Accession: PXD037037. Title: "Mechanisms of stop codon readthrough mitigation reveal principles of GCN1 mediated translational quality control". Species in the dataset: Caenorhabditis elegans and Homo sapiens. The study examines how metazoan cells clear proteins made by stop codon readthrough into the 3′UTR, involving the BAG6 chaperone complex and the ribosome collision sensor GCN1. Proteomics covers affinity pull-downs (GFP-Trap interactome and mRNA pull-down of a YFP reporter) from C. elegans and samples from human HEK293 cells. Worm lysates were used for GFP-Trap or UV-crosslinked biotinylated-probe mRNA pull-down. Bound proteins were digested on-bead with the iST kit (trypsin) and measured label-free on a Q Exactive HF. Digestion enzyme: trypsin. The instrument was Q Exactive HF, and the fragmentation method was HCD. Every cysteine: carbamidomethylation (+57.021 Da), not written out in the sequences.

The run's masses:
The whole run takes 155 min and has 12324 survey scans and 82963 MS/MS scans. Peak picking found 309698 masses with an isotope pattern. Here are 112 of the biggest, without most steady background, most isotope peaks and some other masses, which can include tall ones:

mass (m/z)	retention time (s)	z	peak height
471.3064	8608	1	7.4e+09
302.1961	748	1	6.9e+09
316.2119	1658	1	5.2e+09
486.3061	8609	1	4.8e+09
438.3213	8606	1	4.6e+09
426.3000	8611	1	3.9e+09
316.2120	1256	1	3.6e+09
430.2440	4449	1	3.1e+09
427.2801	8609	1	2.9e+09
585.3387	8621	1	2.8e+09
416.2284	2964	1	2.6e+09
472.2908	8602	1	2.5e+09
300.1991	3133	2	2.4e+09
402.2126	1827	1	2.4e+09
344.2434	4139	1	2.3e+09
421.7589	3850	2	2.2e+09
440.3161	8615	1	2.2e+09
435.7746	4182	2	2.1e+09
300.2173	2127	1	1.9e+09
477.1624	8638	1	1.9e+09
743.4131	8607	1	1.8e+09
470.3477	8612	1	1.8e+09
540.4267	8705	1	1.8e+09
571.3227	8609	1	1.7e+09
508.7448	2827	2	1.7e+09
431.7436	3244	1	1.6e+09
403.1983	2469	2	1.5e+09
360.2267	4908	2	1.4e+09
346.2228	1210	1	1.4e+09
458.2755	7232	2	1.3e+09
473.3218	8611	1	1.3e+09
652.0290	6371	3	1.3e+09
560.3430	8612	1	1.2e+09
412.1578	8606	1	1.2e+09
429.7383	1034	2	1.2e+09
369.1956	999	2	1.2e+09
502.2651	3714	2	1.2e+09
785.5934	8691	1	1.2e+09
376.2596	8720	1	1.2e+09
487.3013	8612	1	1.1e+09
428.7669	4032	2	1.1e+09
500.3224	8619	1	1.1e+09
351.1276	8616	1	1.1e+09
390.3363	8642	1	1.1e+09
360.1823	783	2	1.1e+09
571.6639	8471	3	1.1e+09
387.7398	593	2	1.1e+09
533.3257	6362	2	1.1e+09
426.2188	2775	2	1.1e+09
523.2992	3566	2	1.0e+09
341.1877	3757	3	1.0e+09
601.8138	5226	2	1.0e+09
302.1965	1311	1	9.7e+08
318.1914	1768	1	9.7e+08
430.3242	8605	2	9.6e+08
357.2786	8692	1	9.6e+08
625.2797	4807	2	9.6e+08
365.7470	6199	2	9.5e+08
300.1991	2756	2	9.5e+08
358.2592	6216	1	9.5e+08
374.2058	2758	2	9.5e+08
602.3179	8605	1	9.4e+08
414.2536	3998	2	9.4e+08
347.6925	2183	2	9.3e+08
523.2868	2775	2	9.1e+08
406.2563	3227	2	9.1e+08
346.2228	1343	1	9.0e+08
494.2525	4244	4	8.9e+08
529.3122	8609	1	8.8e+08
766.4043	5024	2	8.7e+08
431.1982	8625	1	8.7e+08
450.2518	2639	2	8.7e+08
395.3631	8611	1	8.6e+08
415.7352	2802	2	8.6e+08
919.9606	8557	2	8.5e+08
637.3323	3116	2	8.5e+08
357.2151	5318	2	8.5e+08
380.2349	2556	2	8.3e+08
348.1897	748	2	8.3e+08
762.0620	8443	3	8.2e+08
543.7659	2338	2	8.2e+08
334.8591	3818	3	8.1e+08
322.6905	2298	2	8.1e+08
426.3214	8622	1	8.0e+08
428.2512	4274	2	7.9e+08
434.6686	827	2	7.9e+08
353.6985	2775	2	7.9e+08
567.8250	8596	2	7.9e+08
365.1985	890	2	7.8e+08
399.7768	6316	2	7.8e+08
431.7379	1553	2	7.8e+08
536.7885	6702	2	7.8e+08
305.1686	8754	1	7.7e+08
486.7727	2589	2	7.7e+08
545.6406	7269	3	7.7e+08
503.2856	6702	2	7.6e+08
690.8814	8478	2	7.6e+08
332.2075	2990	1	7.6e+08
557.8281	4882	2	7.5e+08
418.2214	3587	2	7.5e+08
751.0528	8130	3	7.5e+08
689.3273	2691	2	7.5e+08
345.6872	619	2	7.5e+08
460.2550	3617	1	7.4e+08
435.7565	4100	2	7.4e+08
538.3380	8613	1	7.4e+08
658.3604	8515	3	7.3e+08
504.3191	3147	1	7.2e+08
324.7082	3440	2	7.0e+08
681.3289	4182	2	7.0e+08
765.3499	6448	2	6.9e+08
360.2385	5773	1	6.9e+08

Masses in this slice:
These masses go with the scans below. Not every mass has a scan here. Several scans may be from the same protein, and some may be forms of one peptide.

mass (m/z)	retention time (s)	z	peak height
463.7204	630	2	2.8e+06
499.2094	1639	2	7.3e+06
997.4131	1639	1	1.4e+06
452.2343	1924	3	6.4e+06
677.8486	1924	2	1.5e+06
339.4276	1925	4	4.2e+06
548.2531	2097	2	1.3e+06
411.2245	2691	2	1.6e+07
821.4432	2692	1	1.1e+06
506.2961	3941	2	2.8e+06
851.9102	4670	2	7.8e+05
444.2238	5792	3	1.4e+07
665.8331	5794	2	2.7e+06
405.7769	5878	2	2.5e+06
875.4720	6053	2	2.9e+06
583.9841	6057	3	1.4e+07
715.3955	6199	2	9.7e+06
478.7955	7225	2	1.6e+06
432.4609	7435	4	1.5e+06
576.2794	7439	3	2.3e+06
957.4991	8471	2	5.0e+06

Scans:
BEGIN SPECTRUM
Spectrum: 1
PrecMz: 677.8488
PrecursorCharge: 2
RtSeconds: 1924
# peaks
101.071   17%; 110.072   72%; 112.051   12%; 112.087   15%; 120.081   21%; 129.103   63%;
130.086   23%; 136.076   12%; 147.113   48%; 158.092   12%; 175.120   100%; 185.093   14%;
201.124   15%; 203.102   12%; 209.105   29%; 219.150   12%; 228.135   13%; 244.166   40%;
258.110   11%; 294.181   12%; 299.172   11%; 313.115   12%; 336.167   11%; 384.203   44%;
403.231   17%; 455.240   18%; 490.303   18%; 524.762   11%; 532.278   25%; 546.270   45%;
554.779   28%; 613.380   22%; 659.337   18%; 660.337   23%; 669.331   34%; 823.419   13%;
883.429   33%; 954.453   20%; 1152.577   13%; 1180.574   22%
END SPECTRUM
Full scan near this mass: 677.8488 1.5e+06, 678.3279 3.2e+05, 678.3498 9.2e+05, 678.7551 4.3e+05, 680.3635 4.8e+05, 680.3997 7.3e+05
Peptide: FVHAPRDEVER
Assignment confidence: 99%
Other contenders: n/a
Source protein: C3H1-type domain-containing protein (CELE_Y53G8AR.9, Q9N3F7)
Peak labels:
ion	m/z
y1	175.120
imm H	110.072
y9-17^2	546.270
b3	384.203
parent-17^2	669.331
y7-17	883.429
internal HA	209.105
y9^2	554.779
y4	532.278
b10	1180.574
imm F	120.081
b4	455.240
y3	403.231
imm R-17	112.087
a10	1152.577
b7	823.419
a2	219.150
y1-17	158.092

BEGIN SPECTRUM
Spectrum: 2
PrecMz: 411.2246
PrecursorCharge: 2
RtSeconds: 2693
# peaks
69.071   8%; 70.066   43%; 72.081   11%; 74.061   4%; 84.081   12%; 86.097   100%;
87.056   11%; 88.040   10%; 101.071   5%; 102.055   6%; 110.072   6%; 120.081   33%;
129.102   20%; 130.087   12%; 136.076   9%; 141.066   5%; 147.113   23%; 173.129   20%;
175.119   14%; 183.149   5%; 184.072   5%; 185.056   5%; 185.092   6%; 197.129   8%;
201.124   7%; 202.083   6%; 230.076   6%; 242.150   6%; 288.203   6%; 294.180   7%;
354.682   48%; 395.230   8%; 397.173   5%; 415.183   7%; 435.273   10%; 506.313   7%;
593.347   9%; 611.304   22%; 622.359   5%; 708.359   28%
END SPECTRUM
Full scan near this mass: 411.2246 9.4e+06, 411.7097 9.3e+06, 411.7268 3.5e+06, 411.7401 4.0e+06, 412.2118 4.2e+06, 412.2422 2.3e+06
Peptide: IPSETFK
Assignment confidence: 90%
Other contenders: n/a
Source protein: Dystroglycan 1 (dgn-1, Q22629)
Peak labels:
ion	m/z
imm L/I	86.097
y6^2	354.682
imm P	70.066
imm F	120.081
y6	708.359
y1	147.113
y5	611.304
y1-18	129.102
imm K-17	84.081
y1-17	130.087
y3	395.230
internal PSET	415.183
y2	294.180
internal PS	185.092
imm E	102.055
a2	183.149
imm T	74.061

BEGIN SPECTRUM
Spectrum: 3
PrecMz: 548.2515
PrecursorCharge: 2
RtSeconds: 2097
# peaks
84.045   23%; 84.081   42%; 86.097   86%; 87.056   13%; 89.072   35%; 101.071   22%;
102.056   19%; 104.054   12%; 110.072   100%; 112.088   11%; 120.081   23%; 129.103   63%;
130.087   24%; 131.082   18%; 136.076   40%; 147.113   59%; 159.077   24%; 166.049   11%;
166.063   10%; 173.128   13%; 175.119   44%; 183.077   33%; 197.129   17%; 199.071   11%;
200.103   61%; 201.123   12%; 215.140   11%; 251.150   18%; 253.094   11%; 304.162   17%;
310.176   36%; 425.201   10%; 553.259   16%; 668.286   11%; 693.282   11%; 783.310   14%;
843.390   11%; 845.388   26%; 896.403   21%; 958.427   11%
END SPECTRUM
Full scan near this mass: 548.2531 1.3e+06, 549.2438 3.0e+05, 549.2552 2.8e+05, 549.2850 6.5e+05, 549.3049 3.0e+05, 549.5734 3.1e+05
Peptide: AQLDDGADYK
Assignment confidence: 99%
Other contenders: n/a
Source protein: Muscle M-line assembly protein unc-89 (unc-89, O01761)
Peak labels:
ion	m/z
imm L/I	86.097
y1-18	129.103
b2	200.103
y1	147.113
imm K-17	84.081
imm Y	136.076
y2	310.176
b2-17	183.077
y1-17	130.087
imm Q-17	84.045
imm Q	101.071
y8	896.403
y5	553.259
y7	783.310
y6	668.286
y3	425.201

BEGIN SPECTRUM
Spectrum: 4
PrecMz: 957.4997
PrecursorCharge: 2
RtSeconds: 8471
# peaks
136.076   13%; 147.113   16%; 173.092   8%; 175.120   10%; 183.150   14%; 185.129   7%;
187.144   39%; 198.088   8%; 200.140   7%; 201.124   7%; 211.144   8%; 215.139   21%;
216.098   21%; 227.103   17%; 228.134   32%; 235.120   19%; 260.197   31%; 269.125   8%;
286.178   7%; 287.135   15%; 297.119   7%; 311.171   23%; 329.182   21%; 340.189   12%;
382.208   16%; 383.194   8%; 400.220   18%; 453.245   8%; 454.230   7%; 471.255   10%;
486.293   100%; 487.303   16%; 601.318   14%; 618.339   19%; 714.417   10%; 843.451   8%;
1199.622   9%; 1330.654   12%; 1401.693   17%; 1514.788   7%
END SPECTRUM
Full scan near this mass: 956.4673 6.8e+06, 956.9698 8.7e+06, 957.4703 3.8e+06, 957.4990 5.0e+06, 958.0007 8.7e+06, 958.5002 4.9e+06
Peptide: INTALAMNELELDPEIK
Assignment confidence: 99%
Other contenders: n/a
Source protein: Dystroglycan 1 (dgn-1, Q22629)
Peak labels:
ion	m/z
y4	486.293
b2	228.134
y2	260.197
b3-18	311.171
internal NT	216.098
b3	329.182
b4	400.220
internal PE	227.103
y12	1401.693
y1	147.113
b4-18	382.208
internal NTA	287.135
y5	601.318
internal PEI	340.189
y11	1330.654
y10	1199.622
internal NT-18	198.088
internal NTA-18	269.125
b4-17	383.194
y7	843.451
internal TA	173.092
internal AL	185.129
y13	1514.788
internal TAL	286.178
a2	200.140

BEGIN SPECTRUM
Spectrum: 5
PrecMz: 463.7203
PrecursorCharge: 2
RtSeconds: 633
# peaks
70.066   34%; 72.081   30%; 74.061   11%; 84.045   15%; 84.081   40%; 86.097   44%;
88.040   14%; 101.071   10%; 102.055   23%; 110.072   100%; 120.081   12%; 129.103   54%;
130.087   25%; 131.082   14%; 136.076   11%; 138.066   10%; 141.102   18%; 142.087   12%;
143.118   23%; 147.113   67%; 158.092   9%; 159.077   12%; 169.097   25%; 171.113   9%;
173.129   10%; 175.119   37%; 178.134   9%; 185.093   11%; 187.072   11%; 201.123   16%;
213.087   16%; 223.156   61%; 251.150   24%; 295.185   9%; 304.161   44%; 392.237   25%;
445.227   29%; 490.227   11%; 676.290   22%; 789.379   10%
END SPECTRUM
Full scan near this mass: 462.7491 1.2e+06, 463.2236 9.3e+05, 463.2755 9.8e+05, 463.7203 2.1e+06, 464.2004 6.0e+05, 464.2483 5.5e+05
Peptide: HIADADER
Assignment confidence: 98%
Other contenders: n/a
Source protein: Muscle M-line assembly protein unc-89 (unc-89, O01761)
Peak labels:
ion	m/z
imm H	110.072
a2	223.156
imm L/I	86.097
y2	304.161
y1	175.119
b2	251.150
imm E	102.055
y6	676.290
imm E-18	84.045
imm D	88.040
y4	490.227
y7	789.379
y1-17	158.092

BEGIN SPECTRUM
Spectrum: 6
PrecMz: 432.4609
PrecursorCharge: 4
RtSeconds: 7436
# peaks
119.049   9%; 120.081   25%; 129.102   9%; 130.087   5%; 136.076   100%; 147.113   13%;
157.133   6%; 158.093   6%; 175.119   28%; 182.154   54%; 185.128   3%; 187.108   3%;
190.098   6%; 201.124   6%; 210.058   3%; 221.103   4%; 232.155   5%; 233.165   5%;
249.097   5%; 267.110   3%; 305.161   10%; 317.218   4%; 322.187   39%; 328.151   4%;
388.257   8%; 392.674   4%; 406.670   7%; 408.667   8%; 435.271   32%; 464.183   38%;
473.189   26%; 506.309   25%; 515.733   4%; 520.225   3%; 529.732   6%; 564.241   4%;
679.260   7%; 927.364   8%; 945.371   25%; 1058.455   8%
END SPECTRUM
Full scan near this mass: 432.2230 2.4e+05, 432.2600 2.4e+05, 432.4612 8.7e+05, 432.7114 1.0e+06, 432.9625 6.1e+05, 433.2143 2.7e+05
Peptide: EHDRYEDLYALFR
Assignment confidence: 99%
Other contenders: n/a
Source protein: C3H1-type domain-containing protein (CELE_Y53G8AR.9, Q9N3F7)
Peak labels:
ion	m/z
imm Y	136.076
y2	322.187
b7-18^2	464.183
y3	435.271
y1	175.119
b7^2	473.189
b7	945.371
imm F	120.081
y4	506.309
y2-17	305.161
b8	1058.455
b7-18	927.364
b6-18^2	406.670
internal AL-28	157.133
y1-17	158.093
b8^2	529.732
b2-18	249.097
internal DRYE	564.241
b4-18	520.225
b2	267.110
internal AL	185.128

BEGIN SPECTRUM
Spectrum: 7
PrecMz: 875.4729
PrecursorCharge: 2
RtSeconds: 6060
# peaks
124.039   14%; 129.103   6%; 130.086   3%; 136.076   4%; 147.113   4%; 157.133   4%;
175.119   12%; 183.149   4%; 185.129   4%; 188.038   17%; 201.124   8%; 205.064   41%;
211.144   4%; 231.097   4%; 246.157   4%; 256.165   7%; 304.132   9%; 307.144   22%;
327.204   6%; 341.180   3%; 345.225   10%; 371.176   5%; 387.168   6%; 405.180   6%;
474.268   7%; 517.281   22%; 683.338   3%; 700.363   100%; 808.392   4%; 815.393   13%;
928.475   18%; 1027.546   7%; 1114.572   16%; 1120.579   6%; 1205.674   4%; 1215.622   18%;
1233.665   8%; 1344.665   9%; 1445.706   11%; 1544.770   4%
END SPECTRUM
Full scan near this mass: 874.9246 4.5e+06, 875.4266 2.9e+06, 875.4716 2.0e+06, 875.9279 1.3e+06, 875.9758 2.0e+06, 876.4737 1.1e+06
Peptide: AIAAVGHGDTIGGIPICK
Assignment confidence: 90%
Other contenders: n/a
Source protein: C3H1-type domain-containing protein (CELE_Y53G8AR.9, Q9N3F7)
Peak labels:
ion	m/z
y4	517.281
y2	307.144
b14	1233.665
b3	256.165
b13	1120.579
b4	327.204
y1-18	129.103
y1	147.113
b2	185.129
a14	1205.674
a2	157.133
y1-17	130.086

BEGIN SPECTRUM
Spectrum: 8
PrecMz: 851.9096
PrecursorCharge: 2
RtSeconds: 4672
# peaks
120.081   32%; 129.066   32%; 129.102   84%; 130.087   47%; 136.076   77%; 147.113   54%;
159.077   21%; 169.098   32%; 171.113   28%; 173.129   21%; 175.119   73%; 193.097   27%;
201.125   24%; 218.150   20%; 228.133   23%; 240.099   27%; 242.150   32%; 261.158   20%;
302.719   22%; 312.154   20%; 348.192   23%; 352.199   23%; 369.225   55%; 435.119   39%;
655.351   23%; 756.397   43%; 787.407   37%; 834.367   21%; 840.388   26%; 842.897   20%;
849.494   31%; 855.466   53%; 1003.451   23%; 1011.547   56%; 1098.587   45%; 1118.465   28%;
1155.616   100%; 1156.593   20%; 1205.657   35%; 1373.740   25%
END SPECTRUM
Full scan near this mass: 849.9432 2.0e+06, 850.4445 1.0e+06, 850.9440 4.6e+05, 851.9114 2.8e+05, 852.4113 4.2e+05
Peptide: M[Oxidation]DDGLGSGVVTASQPPR
Assignment confidence: 99%
Other contenders: n/a
Source protein: Muscle M-line assembly protein unc-89 (unc-89, O01761)
Peak labels:
ion	m/z
y12	1155.616
y1	175.119
y10	1011.547
y3	369.225
y8	855.466
y11	1098.587
y7	756.397
b4	435.119
internal GLG	228.133
y6	655.351
y3-17	352.199
parent-18^2	842.897

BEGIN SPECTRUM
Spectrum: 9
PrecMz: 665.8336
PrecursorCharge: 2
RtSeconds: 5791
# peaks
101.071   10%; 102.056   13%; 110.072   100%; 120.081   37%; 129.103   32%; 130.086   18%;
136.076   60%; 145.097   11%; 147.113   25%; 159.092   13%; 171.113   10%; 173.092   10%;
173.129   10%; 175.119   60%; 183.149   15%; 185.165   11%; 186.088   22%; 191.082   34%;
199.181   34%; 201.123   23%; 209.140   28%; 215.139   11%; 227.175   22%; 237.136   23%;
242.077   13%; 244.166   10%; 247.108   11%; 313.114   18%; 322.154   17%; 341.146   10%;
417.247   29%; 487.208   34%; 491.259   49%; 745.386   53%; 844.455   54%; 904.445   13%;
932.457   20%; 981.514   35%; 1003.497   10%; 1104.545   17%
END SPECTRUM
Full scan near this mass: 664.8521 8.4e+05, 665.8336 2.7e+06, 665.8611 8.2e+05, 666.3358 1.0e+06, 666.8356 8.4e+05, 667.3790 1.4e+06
Peptide: YWHVNVDLER
Assignment confidence: 99%
Other contenders: n/a
Source protein: C3H1-type domain-containing protein (CELE_Y53G8AR.9, Q9N3F7)
Peak labels:
ion	m/z
imm H	110.072
y1	175.119
imm Y	136.076
y7	844.455
y6	745.386
y8^2	491.259
y8	981.514
b3	487.208
y3	417.247
internal HV-28	209.140
internal HV	237.136
a2	322.154
imm W	159.092
imm E	102.056

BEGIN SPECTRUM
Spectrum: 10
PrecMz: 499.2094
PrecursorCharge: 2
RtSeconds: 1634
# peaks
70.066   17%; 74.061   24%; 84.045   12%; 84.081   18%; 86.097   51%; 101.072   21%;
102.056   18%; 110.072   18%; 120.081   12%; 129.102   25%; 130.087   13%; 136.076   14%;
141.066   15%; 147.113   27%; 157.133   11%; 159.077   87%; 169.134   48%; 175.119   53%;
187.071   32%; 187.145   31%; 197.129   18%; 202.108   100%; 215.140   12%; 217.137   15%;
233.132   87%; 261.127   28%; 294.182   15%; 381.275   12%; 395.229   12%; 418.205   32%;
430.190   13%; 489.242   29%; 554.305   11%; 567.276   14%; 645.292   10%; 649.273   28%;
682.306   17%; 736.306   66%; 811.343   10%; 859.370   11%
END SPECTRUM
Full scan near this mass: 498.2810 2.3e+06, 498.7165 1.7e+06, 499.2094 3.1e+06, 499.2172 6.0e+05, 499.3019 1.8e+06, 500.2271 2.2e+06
Peptide: DAEDGDTFK
Assignment confidence: 95%
Other contenders: n/a
Source protein: Dystroglycan 1 (dgn-1, Q22629)
Peak labels:
ion	m/z
a2	159.077
b2	187.071
y1	147.113
y1-18	129.102
imm T	74.061
imm E	102.056
imm K-17	84.081
y6	682.306
y2	294.182
y5	567.276
y1-17	130.087
imm E-18	84.045
imm F	120.081
y3	395.229
y7	811.343

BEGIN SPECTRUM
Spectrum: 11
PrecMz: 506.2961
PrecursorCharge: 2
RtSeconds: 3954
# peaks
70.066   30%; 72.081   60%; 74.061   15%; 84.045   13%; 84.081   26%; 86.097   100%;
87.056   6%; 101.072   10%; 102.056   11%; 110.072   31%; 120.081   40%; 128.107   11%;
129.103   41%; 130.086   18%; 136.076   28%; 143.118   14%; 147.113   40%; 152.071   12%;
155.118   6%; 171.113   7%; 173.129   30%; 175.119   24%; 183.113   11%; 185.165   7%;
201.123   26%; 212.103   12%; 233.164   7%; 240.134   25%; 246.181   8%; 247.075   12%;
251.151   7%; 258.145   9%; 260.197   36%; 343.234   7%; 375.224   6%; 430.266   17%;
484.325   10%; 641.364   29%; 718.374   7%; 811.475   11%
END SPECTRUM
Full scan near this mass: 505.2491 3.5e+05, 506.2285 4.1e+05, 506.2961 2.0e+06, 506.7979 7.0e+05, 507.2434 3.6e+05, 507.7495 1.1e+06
Peptide: VTGLPNPSVK
Assignment confidence: 95%
Other contenders: n/a
Source protein: Muscle M-line assembly protein unc-89 (unc-89, O01761)
Peak labels:
ion	m/z
imm L/I	86.097
imm V	72.081
y1-18	129.103
y1	147.113
a2	173.129
imm P	70.066
y6	641.364
imm K-17	84.081
b2	201.123
b3-18	240.134
y1-17	130.086
y4	430.266
imm T	74.061
internal GL-28	143.118
internal PN	212.103
b2-18	183.113
y8	811.475
b3	258.145
y2	246.181
internal GL	171.113
imm N	87.056

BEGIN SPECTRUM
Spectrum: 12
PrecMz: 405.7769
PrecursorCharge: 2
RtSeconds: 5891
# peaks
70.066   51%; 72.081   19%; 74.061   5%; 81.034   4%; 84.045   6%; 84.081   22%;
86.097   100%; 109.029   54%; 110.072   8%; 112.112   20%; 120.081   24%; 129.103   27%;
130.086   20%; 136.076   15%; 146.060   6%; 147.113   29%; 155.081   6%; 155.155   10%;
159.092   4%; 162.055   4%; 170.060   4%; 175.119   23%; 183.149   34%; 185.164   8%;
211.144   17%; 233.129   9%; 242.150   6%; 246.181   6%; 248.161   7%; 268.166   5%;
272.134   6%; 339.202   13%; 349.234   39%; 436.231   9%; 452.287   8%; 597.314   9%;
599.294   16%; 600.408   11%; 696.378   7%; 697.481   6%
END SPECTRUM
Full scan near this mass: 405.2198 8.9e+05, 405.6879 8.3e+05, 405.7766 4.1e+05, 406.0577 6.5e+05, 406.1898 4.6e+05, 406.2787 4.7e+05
Peptide: LPGIAIVK
Assignment confidence: 99%
Other contenders: n/a
Source protein: Muscle M-line assembly protein unc-89 (unc-89, O01761)
Peak labels:
ion	m/z
imm L/I	86.097
imm P	70.066
y7^2	349.234
a2	183.149
y1	147.113
y1-18	129.103
imm K-17	84.081
y1-17	130.086
imm V	72.081
b2	211.144
internal PGIA	339.202
y6	600.408
b5	452.287
internal PG	155.081
y2	246.181
internal GIA	242.150
b3	268.166

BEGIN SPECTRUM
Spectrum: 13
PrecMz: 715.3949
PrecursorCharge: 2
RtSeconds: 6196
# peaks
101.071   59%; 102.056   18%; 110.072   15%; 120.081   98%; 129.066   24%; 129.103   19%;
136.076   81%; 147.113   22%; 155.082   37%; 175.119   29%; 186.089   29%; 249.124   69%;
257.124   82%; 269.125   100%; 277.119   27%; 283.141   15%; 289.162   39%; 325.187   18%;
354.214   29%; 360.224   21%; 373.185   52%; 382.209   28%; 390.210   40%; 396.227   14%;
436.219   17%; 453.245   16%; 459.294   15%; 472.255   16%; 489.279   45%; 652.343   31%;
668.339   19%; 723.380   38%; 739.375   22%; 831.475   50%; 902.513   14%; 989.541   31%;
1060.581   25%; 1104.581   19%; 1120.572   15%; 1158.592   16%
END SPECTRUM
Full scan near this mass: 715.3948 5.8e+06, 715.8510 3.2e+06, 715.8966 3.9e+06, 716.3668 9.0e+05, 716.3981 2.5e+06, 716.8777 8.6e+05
Peptide: AGQLASAPFQVNVK
Assignment confidence: 99%
Other contenders: n/a
Source protein: Dystroglycan 1 (dgn-1, Q22629)
Peak labels:
ion	m/z
imm F	120.081
b3	257.124
a2	101.071
internal PFQ	373.185
y7	831.475
y9	989.541
y10	1060.581
b2	129.066
y1	147.113
y3	360.224
y1-18	129.103
internal PFQV	472.255
y4	459.294
y8	902.513

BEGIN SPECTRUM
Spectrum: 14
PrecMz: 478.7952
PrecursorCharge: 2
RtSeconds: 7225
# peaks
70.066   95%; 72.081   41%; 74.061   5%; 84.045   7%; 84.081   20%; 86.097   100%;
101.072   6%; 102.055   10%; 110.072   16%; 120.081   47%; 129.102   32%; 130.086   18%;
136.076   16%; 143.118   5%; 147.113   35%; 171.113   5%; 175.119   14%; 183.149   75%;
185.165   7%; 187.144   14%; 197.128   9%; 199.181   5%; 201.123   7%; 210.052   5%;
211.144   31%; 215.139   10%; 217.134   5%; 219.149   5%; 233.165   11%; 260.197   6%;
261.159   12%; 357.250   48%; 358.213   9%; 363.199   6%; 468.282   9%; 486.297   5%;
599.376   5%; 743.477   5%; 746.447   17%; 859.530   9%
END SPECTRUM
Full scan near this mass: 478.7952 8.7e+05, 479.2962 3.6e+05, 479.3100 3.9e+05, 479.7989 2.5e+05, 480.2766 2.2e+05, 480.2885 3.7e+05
Peptide: PLFIEPLK
Assignment confidence: 99%
Other contenders: n/a
Source protein: Muscle M-line assembly protein unc-89 (unc-89, O01761)
Peak labels:
ion	m/z
imm L/I	86.097
imm P	70.066
a2	183.149
y3	357.250
imm F	120.081
y1	147.113
y1-18	129.102
b2	211.144
imm K-17	84.081
y1-17	130.086
y6	746.447
internal LF	261.159
internal LF-28	233.165
imm E	102.055
y4-18	468.282
b3	358.213
y7	859.530
imm E-18	84.045
y2	260.197
y4	486.297
y5	599.376

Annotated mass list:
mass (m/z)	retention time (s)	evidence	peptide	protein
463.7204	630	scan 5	HIADADER	unc-89
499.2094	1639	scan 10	DAEDGDTFK	dgn-1
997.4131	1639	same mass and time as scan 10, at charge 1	DAEDGDTFK	dgn-1
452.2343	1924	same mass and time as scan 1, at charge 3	FVHAPRDEVER	C3H1-type domain-containing protein (Q9N3F7)
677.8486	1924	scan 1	FVHAPRDEVER	C3H1-type domain-containing protein (Q9N3F7)
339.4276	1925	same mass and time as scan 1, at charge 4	FVHAPRDEVER	C3H1-type domain-containing protein (Q9N3F7)
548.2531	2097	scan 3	AQLDDGADYK	unc-89
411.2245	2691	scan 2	IPSETFK	dgn-1
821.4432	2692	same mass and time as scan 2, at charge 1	IPSETFK	dgn-1
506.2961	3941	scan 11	VTGLPNPSVK	unc-89
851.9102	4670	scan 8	M[Oxidation]DDGLGSGVVTASQPPR	unc-89
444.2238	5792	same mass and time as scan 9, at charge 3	YWHVNVDLER	C3H1-type domain-containing protein (Q9N3F7)
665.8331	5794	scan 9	YWHVNVDLER	C3H1-type domain-containing protein (Q9N3F7)
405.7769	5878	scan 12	LPGIAIVK	unc-89
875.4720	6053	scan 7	AIAAVGHGDTIGGIPICK	C3H1-type domain-containing protein (Q9N3F7)
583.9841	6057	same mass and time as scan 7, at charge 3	AIAAVGHGDTIGGIPICK	C3H1-type domain-containing protein (Q9N3F7)
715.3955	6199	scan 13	AGQLASAPFQVNVK	dgn-1
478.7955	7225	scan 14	PLFIEPLK	unc-89
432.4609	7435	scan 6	EHDRYEDLYALFR	C3H1-type domain-containing protein (Q9N3F7)
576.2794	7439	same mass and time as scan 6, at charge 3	EHDRYEDLYALFR	C3H1-type domain-containing protein (Q9N3F7)
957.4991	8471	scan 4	INTALAMNELELDPEIK	dgn-1

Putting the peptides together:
- Scans 1, 6, 7 and 9: 4 peptides of C3H1-type domain-containing protein (CELE_Y53G8AR.9, Q9N3F7). These scans cover residues 107-117, 131-148, 164-173 and 270-282 of its 315 residues.
- Scans 2, 4, 10 and 13: 4 peptides of Dystroglycan 1 (dgn-1, Q22629). These scans cover residues 118-134, 261-276 and 319-332 of its 584 residues.
- Scans 3, 5, 8, 11, 12 and 14: 6 peptides of Muscle M-line assembly protein unc-89 (unc-89, O01761). These scans cover residues 3686-3693, 4488-4495, 4935-4944, 5618-5627, 5686-5702 and 6136-6143 of its 8081 residues.